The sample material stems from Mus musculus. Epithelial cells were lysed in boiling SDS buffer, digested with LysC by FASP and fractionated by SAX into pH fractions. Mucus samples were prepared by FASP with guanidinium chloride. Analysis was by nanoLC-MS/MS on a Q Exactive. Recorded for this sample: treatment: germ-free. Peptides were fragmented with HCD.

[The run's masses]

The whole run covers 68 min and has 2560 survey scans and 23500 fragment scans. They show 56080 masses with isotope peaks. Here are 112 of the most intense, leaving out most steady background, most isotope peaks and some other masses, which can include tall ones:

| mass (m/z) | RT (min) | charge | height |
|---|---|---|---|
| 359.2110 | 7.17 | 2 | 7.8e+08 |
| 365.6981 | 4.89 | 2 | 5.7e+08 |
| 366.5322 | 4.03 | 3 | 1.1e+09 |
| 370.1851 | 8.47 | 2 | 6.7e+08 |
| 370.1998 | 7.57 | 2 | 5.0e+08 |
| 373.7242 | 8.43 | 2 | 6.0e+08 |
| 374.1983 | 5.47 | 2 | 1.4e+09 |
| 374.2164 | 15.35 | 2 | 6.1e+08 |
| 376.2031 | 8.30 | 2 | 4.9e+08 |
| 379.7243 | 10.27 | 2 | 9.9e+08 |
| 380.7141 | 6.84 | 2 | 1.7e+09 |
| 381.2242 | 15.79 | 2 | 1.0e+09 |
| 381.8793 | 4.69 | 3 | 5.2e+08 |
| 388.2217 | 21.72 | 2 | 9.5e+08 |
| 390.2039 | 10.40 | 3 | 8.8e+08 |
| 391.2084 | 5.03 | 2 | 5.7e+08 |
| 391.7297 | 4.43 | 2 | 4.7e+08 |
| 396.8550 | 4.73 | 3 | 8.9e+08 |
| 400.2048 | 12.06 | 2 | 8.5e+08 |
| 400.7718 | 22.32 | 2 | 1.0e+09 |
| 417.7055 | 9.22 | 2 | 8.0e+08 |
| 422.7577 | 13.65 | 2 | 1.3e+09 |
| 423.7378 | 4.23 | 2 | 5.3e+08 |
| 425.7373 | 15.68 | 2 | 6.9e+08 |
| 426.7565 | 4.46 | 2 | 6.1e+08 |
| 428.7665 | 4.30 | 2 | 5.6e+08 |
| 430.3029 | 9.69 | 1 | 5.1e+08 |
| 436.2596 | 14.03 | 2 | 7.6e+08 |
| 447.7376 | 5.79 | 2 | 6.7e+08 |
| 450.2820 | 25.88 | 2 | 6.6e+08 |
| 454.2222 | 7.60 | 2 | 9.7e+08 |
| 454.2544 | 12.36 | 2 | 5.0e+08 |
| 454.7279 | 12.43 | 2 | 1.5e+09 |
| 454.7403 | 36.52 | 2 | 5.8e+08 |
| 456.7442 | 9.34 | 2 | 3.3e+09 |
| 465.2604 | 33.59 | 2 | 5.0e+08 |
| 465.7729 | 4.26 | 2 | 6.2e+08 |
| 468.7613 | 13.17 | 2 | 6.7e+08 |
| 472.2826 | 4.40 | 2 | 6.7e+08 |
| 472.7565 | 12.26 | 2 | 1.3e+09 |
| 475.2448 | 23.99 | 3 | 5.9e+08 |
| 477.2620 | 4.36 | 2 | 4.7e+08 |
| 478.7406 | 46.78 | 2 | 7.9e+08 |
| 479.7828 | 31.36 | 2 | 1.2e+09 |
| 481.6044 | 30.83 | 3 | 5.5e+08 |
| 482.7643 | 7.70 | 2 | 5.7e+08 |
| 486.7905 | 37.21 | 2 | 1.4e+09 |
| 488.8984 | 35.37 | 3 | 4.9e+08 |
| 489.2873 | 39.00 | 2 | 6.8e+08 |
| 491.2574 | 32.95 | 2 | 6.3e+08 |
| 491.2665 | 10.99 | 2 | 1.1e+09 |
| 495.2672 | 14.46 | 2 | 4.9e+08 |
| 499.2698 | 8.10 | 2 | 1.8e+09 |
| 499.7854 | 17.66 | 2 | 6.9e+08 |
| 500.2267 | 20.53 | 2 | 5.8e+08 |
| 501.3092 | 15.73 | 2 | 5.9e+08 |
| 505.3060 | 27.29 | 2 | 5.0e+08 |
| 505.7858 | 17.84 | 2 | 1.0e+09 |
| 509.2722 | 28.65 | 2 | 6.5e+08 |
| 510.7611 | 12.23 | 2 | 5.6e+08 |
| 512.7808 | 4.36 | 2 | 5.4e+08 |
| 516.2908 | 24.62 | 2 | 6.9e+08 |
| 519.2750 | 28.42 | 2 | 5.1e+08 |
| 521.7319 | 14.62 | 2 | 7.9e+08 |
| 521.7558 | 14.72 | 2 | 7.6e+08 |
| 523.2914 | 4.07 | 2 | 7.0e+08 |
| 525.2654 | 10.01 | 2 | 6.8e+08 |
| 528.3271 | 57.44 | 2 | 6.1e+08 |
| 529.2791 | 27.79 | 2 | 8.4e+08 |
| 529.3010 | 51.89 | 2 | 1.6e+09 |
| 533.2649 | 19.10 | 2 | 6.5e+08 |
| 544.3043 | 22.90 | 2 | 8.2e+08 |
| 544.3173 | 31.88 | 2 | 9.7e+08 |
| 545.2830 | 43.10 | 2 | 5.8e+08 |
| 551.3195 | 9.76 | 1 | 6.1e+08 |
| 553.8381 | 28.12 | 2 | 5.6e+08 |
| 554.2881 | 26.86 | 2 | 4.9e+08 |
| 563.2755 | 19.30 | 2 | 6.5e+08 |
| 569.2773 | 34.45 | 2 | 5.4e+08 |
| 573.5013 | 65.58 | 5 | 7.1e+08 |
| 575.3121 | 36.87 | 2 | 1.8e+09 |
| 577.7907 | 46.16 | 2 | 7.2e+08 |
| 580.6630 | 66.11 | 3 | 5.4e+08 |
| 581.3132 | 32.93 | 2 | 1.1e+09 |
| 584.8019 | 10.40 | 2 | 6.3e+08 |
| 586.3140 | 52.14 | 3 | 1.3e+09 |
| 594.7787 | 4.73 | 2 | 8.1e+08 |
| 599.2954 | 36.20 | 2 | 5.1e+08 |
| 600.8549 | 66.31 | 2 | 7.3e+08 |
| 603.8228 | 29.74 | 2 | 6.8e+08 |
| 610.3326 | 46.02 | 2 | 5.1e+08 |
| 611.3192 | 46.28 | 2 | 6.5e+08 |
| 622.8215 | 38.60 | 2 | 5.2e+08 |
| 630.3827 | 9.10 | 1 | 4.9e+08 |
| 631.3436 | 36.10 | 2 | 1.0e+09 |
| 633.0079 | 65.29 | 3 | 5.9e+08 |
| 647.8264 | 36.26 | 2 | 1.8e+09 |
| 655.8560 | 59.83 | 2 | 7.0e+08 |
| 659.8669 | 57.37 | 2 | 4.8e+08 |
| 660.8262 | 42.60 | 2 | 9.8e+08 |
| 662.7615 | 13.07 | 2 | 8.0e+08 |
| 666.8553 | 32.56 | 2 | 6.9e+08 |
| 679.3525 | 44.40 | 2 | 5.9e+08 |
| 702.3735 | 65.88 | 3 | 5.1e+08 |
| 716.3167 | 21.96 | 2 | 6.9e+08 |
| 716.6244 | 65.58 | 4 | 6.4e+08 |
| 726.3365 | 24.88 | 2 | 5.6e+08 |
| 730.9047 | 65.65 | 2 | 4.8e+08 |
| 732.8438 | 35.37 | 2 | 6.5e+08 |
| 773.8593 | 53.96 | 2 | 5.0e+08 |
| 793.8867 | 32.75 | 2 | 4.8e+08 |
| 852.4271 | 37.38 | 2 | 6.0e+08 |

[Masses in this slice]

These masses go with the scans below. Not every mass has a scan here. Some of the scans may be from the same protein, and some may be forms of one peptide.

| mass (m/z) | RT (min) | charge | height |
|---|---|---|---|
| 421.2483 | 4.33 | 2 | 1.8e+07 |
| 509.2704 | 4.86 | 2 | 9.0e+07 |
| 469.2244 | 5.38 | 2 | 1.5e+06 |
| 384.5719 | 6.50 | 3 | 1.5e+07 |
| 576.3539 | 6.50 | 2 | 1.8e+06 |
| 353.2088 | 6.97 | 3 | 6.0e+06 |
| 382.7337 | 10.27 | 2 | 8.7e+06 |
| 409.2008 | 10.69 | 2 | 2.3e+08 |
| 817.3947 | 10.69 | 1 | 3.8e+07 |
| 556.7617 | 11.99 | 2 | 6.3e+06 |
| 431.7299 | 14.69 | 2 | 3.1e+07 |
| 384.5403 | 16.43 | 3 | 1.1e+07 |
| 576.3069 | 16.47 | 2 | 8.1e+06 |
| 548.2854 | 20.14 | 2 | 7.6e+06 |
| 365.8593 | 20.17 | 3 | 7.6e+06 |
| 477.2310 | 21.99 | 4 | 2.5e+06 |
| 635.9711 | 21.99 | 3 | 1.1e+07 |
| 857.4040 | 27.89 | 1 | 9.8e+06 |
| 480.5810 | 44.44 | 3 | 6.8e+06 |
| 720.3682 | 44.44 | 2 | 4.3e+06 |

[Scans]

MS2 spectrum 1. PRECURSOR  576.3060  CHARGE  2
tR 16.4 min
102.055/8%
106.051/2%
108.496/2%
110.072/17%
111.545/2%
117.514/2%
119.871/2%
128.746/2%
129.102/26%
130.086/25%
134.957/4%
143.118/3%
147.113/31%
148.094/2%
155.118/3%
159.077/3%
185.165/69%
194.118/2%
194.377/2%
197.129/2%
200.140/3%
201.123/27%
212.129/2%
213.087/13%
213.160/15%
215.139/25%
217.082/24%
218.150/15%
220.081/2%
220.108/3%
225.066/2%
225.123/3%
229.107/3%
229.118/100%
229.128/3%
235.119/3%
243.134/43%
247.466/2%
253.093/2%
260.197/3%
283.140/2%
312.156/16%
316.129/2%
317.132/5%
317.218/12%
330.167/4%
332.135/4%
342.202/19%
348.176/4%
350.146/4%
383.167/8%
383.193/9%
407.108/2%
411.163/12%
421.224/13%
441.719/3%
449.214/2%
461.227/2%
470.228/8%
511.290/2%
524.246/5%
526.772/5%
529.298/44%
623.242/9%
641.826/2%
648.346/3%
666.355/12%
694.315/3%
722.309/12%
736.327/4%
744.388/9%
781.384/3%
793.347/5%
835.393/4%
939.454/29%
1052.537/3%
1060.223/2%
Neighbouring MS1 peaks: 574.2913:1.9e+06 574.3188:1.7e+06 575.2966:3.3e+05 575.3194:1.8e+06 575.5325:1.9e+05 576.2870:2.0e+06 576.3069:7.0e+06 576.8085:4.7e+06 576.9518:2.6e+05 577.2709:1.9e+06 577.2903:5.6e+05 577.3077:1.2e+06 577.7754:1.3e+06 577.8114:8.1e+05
Proposed peptides:
1. VLGTDHPDVAK (0.99)
From: Kinesin light chain 4 (Klc4, Q9DBS5)
Explained peaks:
  185.165 a(2)
  529.298 y(5)
  147.113 y(1)
  939.454 y(9)
  201.123 y(2)-NH3
  129.102 y(1)-H2O
  130.086 y(1)-NH3
  217.082 internal-TD
  110.072 imm H
  312.156 internal-PDV
  218.150 y(2)
  213.160 b(2)
  213.087 internal-PD
  666.355 y(6)
  317.218 y(3)
  411.163 internal-GTDH
  383.193 internal-PDVA
  470.228 y(9)²⁺
  526.772 y(10)²⁺
  835.393 b(8)
  350.146 internal-DHP
  1052.537 y(10)
  441.719 y(8)²⁺
  648.346 y(6)-H2O
  781.384 y(7)
  159.077 internal-GT
  235.119 internal-HP
  200.140 y(2)-H2O
  449.214 internal-HPDV
  253.093 internal-DH
  511.290 y(5)-H2O
  461.227 y(9)-H2O²⁺

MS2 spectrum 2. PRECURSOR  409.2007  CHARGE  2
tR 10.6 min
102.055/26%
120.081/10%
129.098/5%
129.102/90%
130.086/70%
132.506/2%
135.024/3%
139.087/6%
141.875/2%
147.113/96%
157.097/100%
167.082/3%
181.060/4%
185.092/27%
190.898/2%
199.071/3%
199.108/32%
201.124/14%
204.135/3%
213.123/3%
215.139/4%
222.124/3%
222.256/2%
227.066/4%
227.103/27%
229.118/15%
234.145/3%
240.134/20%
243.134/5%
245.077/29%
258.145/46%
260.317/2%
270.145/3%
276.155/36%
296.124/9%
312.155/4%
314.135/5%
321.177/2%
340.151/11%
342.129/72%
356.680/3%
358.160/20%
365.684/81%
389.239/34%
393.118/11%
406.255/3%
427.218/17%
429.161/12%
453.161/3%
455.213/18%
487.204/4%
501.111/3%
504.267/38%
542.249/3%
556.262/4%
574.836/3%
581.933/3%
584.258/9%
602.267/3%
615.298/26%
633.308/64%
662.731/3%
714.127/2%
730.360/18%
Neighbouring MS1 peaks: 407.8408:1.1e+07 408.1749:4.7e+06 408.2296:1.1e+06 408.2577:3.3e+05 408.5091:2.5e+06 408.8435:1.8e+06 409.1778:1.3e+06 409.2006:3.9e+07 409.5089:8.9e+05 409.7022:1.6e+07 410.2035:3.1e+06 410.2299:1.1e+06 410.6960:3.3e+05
Proposed peptides:
1. SPEDLEK (0.99)
From: Glucose-6-phosphate isomerase (Gpi, P06745) (or a close relative)
Explained peaks:
  157.097 a(2)
  147.113 y(1)
  129.102 y(1)-H2O
  365.684 y(6)²⁺
  342.129 internal-PED
  130.086 y(1)-NH3
  633.308 y(5)
  258.145 y(2)-H2O
  504.267 y(4)
  276.155 y(2)
  389.239 y(3)
  199.108 internal-PE-CO
  245.077 internal-ED
  185.092 b(2)
  227.103 internal-PE
  102.055 imm E
  615.298 y(5)-H2O
  358.160 internal-EDL
  455.213 internal-PEDL
  730.360 y(6)
  229.118 internal-DL
  201.124 internal-DL-CO
  429.161 b(4)
  340.151 internal-EDL-H2O
  584.258 internal-PEDLE
  296.124 b(3)-H2O
  243.134 internal-LE
  314.135 b(3)
  227.066 internal-ED-H2O
  215.139 internal-LE-CO
  487.204 internal-EDLE
  356.680 y(6)-H2O²⁺
  167.082 b(2)-H2O
  542.249 b(5)

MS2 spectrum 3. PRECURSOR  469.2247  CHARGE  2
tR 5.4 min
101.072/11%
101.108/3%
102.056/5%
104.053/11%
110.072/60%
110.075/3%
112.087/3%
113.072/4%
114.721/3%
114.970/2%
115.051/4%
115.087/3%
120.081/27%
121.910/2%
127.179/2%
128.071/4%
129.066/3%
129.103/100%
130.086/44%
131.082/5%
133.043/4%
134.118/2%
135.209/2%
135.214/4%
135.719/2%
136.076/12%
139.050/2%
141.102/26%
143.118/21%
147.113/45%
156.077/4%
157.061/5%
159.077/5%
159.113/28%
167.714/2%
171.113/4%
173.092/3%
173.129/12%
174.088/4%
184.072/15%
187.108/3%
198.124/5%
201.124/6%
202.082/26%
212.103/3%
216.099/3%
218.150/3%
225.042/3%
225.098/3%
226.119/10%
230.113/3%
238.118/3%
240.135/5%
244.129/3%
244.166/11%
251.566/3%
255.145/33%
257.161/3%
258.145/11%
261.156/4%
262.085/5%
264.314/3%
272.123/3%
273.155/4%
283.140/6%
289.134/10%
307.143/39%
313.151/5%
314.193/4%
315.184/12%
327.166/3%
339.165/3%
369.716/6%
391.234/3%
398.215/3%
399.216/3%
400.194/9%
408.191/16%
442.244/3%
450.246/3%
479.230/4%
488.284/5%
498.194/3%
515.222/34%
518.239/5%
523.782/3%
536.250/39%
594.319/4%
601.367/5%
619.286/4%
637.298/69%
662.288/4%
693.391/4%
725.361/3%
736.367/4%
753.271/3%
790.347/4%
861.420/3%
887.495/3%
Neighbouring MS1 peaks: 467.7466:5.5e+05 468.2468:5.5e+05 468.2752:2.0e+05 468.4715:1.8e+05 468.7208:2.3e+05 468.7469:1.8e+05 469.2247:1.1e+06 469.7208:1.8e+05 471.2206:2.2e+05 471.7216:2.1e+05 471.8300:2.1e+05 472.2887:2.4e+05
Proposed peptides:
1. GGSVTGATC(+57.02)K (0.99)
From: Triosephosphate isomerase (Tpi1, P17751)
Explained peaks:
  129.103 y(1)-H2O
  637.298 y(6)
  147.113 y(1)
  130.086 y(1)-NH3
  536.250 y(5)
  307.143 y(2)
  202.082 b(3)
  408.191 y(3)
  184.072 b(3)-H2O
  258.145 internal-VTG
  226.119 internal-GSV-H2O
  289.134 y(2)-H2O
  283.140 b(4)-H2O
  518.239 y(5)-H2O
  240.135 internal-VTG-H2O
  619.286 y(6)-H2O
  133.043 imm C(cam)
  479.230 y(4)
  736.367 y(7)
  174.088 a(3)
  115.051 b(2)
  212.103 internal-TGA-H2O
  101.108 imm K
  230.113 internal-TGA
  244.129 internal-GSV

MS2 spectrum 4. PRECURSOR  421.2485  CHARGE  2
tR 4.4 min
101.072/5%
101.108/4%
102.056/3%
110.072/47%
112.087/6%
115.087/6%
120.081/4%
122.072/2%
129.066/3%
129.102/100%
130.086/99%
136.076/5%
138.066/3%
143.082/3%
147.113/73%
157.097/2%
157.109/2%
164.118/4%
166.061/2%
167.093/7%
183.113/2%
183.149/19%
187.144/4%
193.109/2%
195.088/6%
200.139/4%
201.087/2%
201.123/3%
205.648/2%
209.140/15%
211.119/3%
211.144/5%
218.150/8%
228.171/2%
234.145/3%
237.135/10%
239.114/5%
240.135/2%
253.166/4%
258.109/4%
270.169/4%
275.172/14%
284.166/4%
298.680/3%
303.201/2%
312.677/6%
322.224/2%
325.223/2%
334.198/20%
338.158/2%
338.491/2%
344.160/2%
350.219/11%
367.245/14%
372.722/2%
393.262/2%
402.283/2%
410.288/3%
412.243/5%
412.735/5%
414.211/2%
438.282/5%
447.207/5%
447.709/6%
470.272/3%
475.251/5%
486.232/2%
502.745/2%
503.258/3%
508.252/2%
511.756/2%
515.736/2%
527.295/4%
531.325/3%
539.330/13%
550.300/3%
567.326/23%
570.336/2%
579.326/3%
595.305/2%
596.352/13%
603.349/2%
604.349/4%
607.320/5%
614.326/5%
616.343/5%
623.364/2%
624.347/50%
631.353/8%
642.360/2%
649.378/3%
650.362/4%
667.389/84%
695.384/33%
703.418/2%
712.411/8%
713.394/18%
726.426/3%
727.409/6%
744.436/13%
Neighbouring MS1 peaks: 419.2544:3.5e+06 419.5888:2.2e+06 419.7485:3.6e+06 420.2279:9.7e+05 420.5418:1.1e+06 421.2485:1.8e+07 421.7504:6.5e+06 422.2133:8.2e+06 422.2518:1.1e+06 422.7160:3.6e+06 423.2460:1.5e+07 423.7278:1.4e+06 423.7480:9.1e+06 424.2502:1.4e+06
Proposed peptides:
1. PLRAEGAK (0.99)
From: Programmed cell death 6-interacting protein (Pdcd6ip, Q9WU78)
Explained peaks:
  129.102 y(1)-H2O
  130.086 y(1)-NH3
  667.389 a(7)
  147.113 y(1)
  624.347 b(6)
  695.384 b(7)
  567.326 b(5)
  183.149 a(2)
  367.245 b(3)
  275.172 y(3)
  744.436 y(7)
  539.330 a(5)
  596.352 a(6)
  350.219 b(3)-NH3
  218.150 y(2)
  631.353 y(6)
  312.677 b(6)²⁺
  112.087 imm R-NH3
  727.409 y(7)-NH3
  101.072 internal-GA-CO
  412.735 prec-NH3²⁺
  412.243 prec-H2O²⁺
  607.320 b(6)-NH3
  211.144 b(2)
  614.326 y(6)-NH3
  438.282 b(4)
  475.251 y(5)
  284.166 b(5)²⁺
  200.139 y(2)-H2O
  258.109 internal-AEG
  101.108 imm K
  726.426 y(7)-H2O
  550.300 b(5)-NH3
  102.056 imm E
  201.123 y(2)-NH3
  410.288 a(4)
  470.272 internal-LRAE
  129.066 internal-GA
  414.211 internal-RAEG
  201.087 internal-AE
  372.722 y(7)²⁺

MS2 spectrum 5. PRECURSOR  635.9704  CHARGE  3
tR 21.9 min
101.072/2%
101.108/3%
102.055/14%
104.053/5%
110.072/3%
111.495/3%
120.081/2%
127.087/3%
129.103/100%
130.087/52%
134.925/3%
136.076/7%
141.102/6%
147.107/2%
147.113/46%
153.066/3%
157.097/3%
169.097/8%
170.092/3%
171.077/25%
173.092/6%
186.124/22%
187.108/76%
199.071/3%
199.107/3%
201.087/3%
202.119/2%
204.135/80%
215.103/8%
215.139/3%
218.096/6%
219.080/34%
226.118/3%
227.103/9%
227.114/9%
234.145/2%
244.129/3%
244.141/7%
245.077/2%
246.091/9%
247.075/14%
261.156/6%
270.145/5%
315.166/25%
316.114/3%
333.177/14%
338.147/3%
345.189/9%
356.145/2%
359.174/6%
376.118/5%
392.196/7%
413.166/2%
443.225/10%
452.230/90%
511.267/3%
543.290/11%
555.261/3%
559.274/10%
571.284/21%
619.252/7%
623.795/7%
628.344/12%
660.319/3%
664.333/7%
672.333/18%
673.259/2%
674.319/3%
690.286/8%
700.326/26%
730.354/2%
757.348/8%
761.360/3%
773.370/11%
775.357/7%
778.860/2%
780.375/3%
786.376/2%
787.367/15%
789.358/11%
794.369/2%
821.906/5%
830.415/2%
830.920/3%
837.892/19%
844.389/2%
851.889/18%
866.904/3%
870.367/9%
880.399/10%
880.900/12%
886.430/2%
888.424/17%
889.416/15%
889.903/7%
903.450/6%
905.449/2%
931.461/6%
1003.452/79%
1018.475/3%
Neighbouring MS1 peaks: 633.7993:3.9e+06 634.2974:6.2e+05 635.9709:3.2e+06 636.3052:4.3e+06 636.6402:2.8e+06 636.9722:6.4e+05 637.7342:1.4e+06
Proposed peptides:
1. DMESRAVVDSRTPEEGK (0.99)
From: Ras GTPase-activating-like protein IQGAP2 (Iqgap2, Q3UQ44)
Explained peaks:
  129.103 y(1)-H2O
  452.230 y(8)²⁺
  204.135 y(2)
  1003.452 b(9)
  187.108 y(2)-NH3
  130.087 y(1)-NH3
  147.113 y(1)
  219.080 a(2)
  315.166 y(3)-H2O
  186.124 y(2)-H2O
  851.889 b(15)²⁺
  888.424 b(8)
  787.367 b(14)²⁺
  247.075 b(2)
  102.055 imm E
  333.177 y(3)
  880.900 b(16)²⁺ M+1
  789.358 b(7)
  559.274 y(5)
  443.225 y(8)-H2O²⁺
  880.399 b(16)²⁺
  345.189 internal-SRT
  227.103 internal-PE
  690.286 b(6)
  215.103 internal-VD
  619.252 b(5)
  244.141 internal-SR
  623.795 b(11)²⁺
  903.450 y(8)
  376.118 b(3)
  821.906 y(15)-NH3²⁺
  104.053 imm M
  761.360 a(7)
  101.108 imm K
  830.920 y(15)²⁺ M+1
  316.114 internal-EEG
  660.319 y(6)
  1018.475 y(9)
  199.107 internal-TP
  674.319 b(12)²⁺
  830.415 y(15)²⁺
  673.259 b(6)-NH3
  778.860 b(14)-NH3²⁺
  413.166 internal-PEEG
  356.145 internal-PEE
  886.430 y(8)-NH3

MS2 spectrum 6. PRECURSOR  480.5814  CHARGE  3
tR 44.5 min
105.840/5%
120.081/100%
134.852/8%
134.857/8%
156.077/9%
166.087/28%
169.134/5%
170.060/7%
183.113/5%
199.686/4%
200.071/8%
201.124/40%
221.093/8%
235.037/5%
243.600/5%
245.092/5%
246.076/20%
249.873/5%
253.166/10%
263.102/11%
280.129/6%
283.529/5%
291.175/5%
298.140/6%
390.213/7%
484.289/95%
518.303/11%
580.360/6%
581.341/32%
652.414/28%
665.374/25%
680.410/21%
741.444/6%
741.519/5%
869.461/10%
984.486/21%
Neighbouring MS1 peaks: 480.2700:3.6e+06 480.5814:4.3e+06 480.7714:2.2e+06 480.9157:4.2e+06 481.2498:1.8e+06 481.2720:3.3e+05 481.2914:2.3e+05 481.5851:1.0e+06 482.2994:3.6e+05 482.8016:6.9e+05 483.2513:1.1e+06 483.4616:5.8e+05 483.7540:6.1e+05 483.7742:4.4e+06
Proposed peptides:
1. LNDIDGFFTRNK (0.90)
From: Sulfhydryl oxidase 1 (Qsox1, Q8BND5)
Explained peaks:
  120.081 imm F
  665.374 y(5)
  984.486 y(8)
  518.303 y(4)
  869.461 y(7)

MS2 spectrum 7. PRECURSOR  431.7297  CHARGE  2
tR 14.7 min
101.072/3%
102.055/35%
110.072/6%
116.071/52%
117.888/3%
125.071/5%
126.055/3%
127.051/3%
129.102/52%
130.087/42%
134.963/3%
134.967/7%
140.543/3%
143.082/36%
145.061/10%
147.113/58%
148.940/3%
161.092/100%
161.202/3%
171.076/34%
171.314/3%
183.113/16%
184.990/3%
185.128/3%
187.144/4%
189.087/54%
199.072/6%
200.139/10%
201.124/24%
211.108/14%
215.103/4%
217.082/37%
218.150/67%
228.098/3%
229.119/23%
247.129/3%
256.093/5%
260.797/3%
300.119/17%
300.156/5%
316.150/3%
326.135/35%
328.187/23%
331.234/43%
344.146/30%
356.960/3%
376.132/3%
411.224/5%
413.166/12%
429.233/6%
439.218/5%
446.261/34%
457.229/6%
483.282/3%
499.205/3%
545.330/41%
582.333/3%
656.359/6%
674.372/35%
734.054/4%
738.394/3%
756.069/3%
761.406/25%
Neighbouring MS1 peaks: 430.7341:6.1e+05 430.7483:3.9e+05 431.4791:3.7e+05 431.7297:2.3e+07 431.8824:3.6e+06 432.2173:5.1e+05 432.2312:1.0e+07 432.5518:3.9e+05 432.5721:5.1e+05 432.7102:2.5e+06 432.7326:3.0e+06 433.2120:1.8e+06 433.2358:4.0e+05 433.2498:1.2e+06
Proposed peptides:
1. TSEVDLAK (0.99)
From: Programmed cell death 6-interacting protein (Pdcd6ip, Q9WU78)
Explained peaks:
  161.092 a(2)
  218.150 y(2)
  147.113 y(1)
  189.087 b(2)
  129.102 y(1)-H2O
  331.234 y(3)
  130.087 y(1)-NH3
  545.330 y(5)
  217.082 internal-SE
  326.135 internal-EVD-H2O
  102.055 imm E
  674.372 y(6)
  446.261 y(4)
  171.076 b(2)-H2O
  344.146 internal-EVD
  761.406 y(7)
  201.124 y(2)-NH3
  229.119 internal-EV
  328.187 internal-VDL
  300.119 b(3)-H2O
  211.108 internal-EV-H2O
  200.139 y(2)-H2O
  656.359 y(6)-H2O
  199.072 internal-SE-H2O
  457.229 internal-EVDL
  429.233 y(4)-NH3
  300.156 internal-DLA
  215.103 internal-VD
  316.150 internal-SEV
  185.128 internal-LA

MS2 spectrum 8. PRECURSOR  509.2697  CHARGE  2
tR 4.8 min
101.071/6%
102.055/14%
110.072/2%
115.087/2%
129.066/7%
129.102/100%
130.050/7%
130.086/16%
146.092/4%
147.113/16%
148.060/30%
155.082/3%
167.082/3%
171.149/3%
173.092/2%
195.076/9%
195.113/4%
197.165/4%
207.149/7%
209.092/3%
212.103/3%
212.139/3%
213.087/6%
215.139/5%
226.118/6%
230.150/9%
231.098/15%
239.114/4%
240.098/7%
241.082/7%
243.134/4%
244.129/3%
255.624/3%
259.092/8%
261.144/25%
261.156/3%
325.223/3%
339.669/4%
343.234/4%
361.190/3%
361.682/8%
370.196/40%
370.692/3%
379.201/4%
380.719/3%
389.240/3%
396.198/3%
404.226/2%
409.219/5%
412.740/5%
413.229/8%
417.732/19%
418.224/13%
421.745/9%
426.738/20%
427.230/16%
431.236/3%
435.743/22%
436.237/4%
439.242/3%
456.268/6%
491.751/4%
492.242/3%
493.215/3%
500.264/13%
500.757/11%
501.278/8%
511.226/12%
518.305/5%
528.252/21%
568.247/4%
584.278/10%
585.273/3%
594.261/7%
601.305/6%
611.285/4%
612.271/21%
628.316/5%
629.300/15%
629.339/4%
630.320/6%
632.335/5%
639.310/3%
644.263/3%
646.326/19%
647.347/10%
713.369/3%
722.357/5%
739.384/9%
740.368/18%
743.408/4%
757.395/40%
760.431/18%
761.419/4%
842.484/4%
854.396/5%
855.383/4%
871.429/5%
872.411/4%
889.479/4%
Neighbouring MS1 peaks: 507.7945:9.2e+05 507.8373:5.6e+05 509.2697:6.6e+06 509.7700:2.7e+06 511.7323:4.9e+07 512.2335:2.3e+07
Proposed peptides:
1. QQRDTKLE (0.99)
From: Glucose-6-phosphate isomerase (Gpi, P06745)
Explained peaks:
  370.196 b(6)-H2O²⁺
  757.395 b(6)
  148.060 y(1)
  261.144 y(2)
  435.743 b(7)²⁺
  528.252 b(4)
  612.271 b(5)-NH3
  426.738 b(7)-H2O²⁺
  740.368 b(6)-NH3
  427.230 b(7)-NH3²⁺
  629.300 b(5)
  102.055 imm E
  500.264 prec-H2O²⁺
  511.226 b(4)-NH3
  500.757 prec-NH3²⁺
  739.384 b(6)-H2O
  230.150 internal-TK
  501.278 internal-RDTK
  413.229 b(3)
  130.050 y(1)-H2O
  240.098 b(2)-NH3
  101.071 a(1)
  601.305 a(5)
  436.237 y(7)-H2O²⁺
  743.408 y(6)-H2O
  243.134 y(2)-H2O
  611.285 b(5)-H2O
  379.201 b(6)²⁺
  889.479 y(7)
  343.234 internal-TKL
  239.114 b(2)-H2O
  761.419 y(6)
  370.692 b(6)-NH3²⁺
  396.198 b(3)-NH3
  325.223 internal-TKL-H2O
  255.624 b(4)-H2O²⁺
  212.139 internal-TK-H2O
  389.240 y(3)

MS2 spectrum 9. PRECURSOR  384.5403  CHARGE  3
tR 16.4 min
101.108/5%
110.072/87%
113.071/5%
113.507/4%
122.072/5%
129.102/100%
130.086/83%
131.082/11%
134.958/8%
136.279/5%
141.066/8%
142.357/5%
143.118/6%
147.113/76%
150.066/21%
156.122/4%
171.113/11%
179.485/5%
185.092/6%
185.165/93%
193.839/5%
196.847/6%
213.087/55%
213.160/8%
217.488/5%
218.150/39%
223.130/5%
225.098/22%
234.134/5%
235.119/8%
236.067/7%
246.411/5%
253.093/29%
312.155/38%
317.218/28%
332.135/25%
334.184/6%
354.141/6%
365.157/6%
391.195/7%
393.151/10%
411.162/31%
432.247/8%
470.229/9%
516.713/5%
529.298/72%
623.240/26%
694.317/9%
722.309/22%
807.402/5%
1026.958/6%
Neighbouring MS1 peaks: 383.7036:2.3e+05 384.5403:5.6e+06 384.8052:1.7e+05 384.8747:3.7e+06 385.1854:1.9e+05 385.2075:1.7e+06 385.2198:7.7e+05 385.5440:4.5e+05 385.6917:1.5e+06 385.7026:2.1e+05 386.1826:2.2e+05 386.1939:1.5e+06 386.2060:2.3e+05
Same neutral mass as scan 1, in a different charge state and at about the same time. The peaks in common include that scan's b(2), y(1), y(2), y(3), y(5) and y(9)²⁺.
Proposed peptides:
1. VLGTDHPDVAK (0.99)
From: Kinesin light chain 4 (Klc4, Q9DBS5)
Explained peaks:
  129.102 y(1)-H2O
  185.165 a(2)
  110.072 imm H
  130.086 y(1)-NH3
  147.113 y(1)
  529.298 y(5)
  213.087 internal-PD
  218.150 y(2)
  312.155 internal-PDV
  411.162 internal-GTDH
  253.093 internal-DH
  317.218 y(3)
  225.098 internal-DH-CO
  171.113 internal-LG
  470.229 y(9)²⁺
  213.160 b(2)
  432.247 y(4)
  235.119 internal-HP
  391.195 y(7)²⁺
  185.092 internal-PD-CO
  143.118 internal-LG-CO
  354.141 internal-TDH
  101.108 imm K

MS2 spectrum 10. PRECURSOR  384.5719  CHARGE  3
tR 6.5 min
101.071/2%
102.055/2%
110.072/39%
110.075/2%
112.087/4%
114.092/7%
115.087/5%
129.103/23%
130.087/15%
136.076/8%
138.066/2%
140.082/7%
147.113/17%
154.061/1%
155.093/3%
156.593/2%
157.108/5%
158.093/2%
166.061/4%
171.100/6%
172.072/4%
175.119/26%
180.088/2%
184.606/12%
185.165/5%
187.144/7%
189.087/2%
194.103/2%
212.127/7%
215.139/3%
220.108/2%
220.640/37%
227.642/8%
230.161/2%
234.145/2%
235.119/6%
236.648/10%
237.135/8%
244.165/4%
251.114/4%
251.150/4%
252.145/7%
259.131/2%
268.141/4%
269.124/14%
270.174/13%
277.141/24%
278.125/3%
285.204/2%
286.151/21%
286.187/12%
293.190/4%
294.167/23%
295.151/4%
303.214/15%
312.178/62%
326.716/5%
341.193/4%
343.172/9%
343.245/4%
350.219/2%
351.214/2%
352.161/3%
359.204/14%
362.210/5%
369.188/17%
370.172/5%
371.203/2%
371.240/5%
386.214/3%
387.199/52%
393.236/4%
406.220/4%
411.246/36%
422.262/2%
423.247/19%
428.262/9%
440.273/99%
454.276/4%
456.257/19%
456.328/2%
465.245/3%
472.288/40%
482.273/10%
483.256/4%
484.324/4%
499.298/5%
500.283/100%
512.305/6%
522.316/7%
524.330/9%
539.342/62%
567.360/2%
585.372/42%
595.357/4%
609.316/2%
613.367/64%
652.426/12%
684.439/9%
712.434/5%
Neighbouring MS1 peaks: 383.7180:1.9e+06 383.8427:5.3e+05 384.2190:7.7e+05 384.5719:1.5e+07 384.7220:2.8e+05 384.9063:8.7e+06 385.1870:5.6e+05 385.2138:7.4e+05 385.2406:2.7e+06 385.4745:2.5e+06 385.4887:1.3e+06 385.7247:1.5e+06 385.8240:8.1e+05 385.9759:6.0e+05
Proposed peptides:
1. ERTLLVHRK (0.99)
From: RNA-splicing ligase RtcB homolog (Rtcb, Q99LF4)
Explained peaks:
  500.283 b(4)
  440.273 y(3)
  613.367 b(5)
  539.342 y(4)
  387.199 b(3)
  585.372 a(5)
  472.288 a(4)
  110.072 imm H
  220.640 y(3)²⁺
  294.167 internal-HR
  129.103 y(1)-H2O
  286.151 b(2)
  423.247 y(3)-NH3
  147.113 y(1)
  369.188 b(3)-H2O
  303.214 y(2)
  130.087 y(1)-NH3
  269.124 b(2)-NH3
  359.204 a(3)
  270.174 y(4)²⁺
  652.426 y(5)
  286.187 y(2)-NH3
  482.273 b(4)-H2O
  684.439 a(6)
  237.135 internal-VH
  522.316 y(4)-NH3
  187.144 internal-TL-CO
  212.127 y(3)-NH3²⁺
  712.434 b(6)
  370.172 b(3)-NH3
  326.716 y(5)²⁺
  371.240 internal-RTL
  268.141 b(2)-H2O
  112.087 imm R-NH3
  483.256 b(4)-NH3
  595.357 b(5)-H2O
  393.236 internal-VHR
  484.324 internal-RTLL
  215.139 internal-TL
  102.055 a(1)
  422.262 y(3)-H2O
  194.103 b(3)²⁺
  350.219 internal-LVH
  285.204 y(2)-H2O

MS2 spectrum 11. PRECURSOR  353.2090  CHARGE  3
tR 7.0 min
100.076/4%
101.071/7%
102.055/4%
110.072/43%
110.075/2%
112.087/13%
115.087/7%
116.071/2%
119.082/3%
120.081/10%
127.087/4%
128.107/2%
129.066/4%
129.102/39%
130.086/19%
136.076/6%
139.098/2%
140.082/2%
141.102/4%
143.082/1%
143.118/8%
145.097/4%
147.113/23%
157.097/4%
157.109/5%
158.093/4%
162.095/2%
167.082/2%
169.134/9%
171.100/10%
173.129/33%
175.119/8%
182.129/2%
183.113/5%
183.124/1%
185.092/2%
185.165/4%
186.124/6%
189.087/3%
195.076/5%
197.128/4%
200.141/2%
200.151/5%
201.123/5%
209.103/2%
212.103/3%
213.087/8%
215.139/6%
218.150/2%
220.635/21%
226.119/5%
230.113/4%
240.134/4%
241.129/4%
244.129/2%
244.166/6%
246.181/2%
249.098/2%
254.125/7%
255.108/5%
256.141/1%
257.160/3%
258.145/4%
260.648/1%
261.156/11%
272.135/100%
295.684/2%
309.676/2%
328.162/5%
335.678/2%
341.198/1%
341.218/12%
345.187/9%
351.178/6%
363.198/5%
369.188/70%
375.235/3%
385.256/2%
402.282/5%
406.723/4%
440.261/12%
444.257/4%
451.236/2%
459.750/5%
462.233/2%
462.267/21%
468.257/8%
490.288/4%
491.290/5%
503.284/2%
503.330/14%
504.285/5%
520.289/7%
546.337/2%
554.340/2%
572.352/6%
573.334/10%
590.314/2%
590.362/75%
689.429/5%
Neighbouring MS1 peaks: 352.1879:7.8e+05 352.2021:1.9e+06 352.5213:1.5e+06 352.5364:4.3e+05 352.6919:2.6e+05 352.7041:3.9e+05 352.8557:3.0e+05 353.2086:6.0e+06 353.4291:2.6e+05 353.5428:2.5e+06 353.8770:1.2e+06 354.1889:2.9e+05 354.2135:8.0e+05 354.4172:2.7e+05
Proposed peptides:
1. RDPVSTRVK (0.99)
From: Proteasome adapter and scaffold protein ECM29 (Ecpas, Q6PDI5)
Explained peaks:
  272.135 b(2)
  590.362 y(5)
  369.188 b(3)
  129.102 y(1)-H2O
  147.113 y(1)
  130.086 y(1)-NH3
  503.330 y(4)
  112.087 imm R-NH3
  440.261 a(4)
  573.334 y(5)-NH3
  169.134 internal-PV-CO
  345.187 internal-STR
  213.087 internal-DP
  468.257 b(4)
  254.125 b(2)-H2O
  572.352 y(5)-H2O
  351.178 b(3)-H2O
  255.108 b(2)-NH3
  226.119 b(4)-NH3²⁺
  402.282 y(3)
  689.429 y(6)
  406.723 b(7)²⁺
  197.128 internal-PV
  444.257 internal-VSTR
  189.087 internal-ST
  185.092 internal-DP-CO
  295.684 y(5)²⁺
  246.181 y(2)
  385.256 y(3)-NH3

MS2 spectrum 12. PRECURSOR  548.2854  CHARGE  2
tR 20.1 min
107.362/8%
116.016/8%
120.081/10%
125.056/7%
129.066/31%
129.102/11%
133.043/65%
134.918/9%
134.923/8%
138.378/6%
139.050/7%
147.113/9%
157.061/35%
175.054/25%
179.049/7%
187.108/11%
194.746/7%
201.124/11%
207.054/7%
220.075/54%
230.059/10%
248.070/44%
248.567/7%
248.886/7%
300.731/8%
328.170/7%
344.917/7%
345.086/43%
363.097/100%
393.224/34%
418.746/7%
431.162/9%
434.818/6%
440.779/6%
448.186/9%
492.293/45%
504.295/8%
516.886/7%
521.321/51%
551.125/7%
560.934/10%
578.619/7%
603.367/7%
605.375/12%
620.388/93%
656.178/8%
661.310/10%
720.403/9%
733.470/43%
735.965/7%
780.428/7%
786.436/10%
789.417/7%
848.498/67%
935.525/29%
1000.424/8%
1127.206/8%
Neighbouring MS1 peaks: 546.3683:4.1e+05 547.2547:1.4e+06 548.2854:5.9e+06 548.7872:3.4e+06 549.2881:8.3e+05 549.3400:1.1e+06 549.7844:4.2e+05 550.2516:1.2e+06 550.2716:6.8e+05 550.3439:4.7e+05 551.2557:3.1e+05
Proposed peptides:
1. C(+57.02)SDIVFARK (0.99)
From: Programmed cell death 6-interacting protein (Pdcd6ip, Q9WU78)
Explained peaks:
  363.097 b(3)
  620.388 y(5)
  848.498 y(7)
  133.043 a(1)
  220.075 a(2)
  521.321 y(4)
  248.070 b(2)
  345.086 b(3)-H2O
  733.470 y(6)
  935.525 y(8)
  129.102 y(1)-H2O
  230.059 b(2)-H2O
  120.081 imm F
  147.113 y(1)
  504.295 y(4)-NH3
  603.367 y(5)-NH3

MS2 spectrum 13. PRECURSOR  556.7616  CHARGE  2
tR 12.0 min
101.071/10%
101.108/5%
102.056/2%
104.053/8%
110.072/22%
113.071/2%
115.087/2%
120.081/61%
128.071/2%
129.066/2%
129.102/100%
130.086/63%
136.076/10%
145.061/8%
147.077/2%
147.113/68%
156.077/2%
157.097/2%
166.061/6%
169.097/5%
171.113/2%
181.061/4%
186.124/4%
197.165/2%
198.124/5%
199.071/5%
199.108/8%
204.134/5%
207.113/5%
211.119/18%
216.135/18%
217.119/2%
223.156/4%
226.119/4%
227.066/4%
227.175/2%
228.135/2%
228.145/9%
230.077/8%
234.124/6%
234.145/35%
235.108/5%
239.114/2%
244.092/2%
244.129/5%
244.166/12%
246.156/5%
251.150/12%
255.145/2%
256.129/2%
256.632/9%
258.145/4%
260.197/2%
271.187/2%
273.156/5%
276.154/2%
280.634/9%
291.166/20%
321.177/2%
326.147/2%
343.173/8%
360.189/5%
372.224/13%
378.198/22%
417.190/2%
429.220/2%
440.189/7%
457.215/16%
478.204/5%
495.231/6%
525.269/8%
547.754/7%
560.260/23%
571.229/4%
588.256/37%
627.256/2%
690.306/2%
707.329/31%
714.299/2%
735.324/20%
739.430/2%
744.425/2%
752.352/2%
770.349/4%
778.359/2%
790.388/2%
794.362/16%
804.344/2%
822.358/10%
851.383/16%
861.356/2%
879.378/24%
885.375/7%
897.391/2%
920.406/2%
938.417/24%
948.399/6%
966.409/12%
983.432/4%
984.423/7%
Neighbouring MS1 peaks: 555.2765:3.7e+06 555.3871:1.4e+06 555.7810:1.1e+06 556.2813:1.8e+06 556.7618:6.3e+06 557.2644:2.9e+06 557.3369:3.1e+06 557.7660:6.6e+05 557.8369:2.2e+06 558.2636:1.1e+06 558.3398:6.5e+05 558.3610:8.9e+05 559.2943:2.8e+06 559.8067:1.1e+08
Proposed peptides:
1. ARDNMFSGSK (0.99)
From: Glucose-6-phosphate isomerase (Gpi, P06745)
Explained peaks:
  129.102 y(1)-H2O
  147.113 y(1)
  130.086 y(1)-NH3
  120.081 imm F
  588.256 b(5)
  234.145 y(2)
  707.329 a(6)
  938.417 a(9)
  879.378 b(8)
  560.260 a(5)
  378.198 y(4)
  291.166 y(3)
  735.324 b(6)
  211.119 b(2)-NH3
  216.135 y(2)-H2O
  851.383 a(8)
  794.362 a(7)
  457.215 b(4)
  966.409 b(9)
  822.358 b(7)
  228.145 b(2)
  525.269 y(5)
  145.061 internal-SG
  343.173 b(3)
  104.053 imm M
  230.077 internal-DN
  547.754 prec-H2O²⁺
  885.375 y(8)
  440.189 b(8)²⁺
  948.399 b(9)-H2O
  101.108 imm K
  273.156 y(3)-H2O
  360.189 y(4)-H2O
  235.108 internal-FS
  207.113 internal-FS-CO
  571.229 b(5)-NH3
  770.349 y(7)
  326.147 b(3)-NH3
  804.344 b(7)-H2O
  429.220 a(4)
  217.119 y(2)-NH3

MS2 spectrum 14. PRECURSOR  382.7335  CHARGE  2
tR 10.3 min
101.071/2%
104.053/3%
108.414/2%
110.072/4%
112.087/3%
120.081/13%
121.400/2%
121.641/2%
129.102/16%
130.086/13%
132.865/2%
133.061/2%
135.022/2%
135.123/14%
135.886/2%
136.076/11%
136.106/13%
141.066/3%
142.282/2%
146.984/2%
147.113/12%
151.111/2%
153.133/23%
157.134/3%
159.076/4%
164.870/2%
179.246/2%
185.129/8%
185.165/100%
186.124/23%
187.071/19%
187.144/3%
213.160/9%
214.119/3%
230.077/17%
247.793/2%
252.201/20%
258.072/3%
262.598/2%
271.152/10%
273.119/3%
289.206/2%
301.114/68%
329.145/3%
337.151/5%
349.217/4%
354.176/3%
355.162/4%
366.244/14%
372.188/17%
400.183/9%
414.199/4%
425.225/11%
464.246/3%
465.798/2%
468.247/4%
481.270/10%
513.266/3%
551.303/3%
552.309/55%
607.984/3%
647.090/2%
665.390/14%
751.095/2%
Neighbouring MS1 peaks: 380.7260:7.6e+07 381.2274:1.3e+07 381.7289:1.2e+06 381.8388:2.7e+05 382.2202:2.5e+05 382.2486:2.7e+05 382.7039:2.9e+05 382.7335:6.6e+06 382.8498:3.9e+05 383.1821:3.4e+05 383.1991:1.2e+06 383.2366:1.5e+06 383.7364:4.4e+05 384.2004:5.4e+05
Proposed peptides:
1. VIADNVK(+6.02) (0.99)
From: Triosephosphate isomerase (Tpi1, P17751)
Explained peaks:
  185.165 a(2)
  301.114 internal-ADN
  552.309 y(5)
  153.133 y(1)
  186.124 internal-NV-CO
  252.201 y(2)
  187.071 internal-AD
  230.077 internal-DN
  135.123 y(1)-H2O
  366.244 y(3)
  665.390 y(6)
  136.106 y(1)-NH3
  481.270 y(4)
  213.160 b(2)
  400.183 internal-ADNV
  185.129 internal-IA
  349.217 y(3)-NH3
  414.199 internal-IADN
  159.076 internal-AD-CO
  157.134 internal-IA-CO
  214.119 internal-NV
  513.266 b(5)
  329.145 internal-DNV
  464.246 y(4)-NH3

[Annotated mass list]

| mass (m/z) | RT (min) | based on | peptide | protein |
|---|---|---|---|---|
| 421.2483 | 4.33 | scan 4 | PLRAEGAK | Pdcd6ip |
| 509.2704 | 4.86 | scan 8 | QQRDTKLE | Gpi |
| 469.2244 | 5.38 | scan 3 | GGSVTGATC(+57.02)K | Tpi1 |
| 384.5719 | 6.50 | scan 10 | ERTLLVHRK | Rtcb |
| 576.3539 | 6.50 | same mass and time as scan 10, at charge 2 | ERTLLVHRK | Rtcb |
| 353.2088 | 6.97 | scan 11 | RDPVSTRVK | Ecpas |
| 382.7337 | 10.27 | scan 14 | VIADNVK(+6.02) | Tpi1 |
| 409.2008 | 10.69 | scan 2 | SPEDLEK | Gpi (or a close relative) |
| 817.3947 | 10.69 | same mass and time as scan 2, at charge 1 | SPEDLEK | Gpi (or a close relative) |
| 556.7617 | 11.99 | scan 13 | ARDNMFSGSK | Gpi |
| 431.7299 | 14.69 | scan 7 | TSEVDLAK | Pdcd6ip |
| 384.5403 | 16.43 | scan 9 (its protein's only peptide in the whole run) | VLGTDHPDVAK | Klc4 (rests on one peptide) |
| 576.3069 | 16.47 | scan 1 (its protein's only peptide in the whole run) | VLGTDHPDVAK | Klc4 (rests on one peptide) |
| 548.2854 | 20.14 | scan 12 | C(+57.02)SDIVFARK | Pdcd6ip |
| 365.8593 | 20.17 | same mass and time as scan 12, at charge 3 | C(+57.02)SDIVFARK | Pdcd6ip |
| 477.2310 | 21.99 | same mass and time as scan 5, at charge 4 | DMESRAVVDSRTPEEGK | Iqgap2 |
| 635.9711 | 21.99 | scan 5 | DMESRAVVDSRTPEEGK | Iqgap2 |
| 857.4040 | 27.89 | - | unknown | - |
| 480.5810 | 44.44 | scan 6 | LNDIDGFFTRNK | Qsox1 |
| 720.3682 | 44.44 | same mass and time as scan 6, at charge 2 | LNDIDGFFTRNK | Qsox1 |

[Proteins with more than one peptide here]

- Scans 2, 8 and 13: 3 peptides of Glucose-6-phosphate isomerase (Gpi, P06745). These scans cover residues 80-89, 455-461 and 551-558 of its 558 residues. 1 of the peptides could also come from a close relative.
- Scans 3 and 14: 2 peptides of Triosephosphate isomerase (Tpi1, P17751). These scans cover residues 150-156 and 210-219 of its 249 residues.
- Scans 4, 7 and 12: 3 peptides of Programmed cell death 6-interacting protein (Pdcd6ip, Q9WU78). These scans cover residues 12-19, 487-494 and 691-699 of its 869 residues.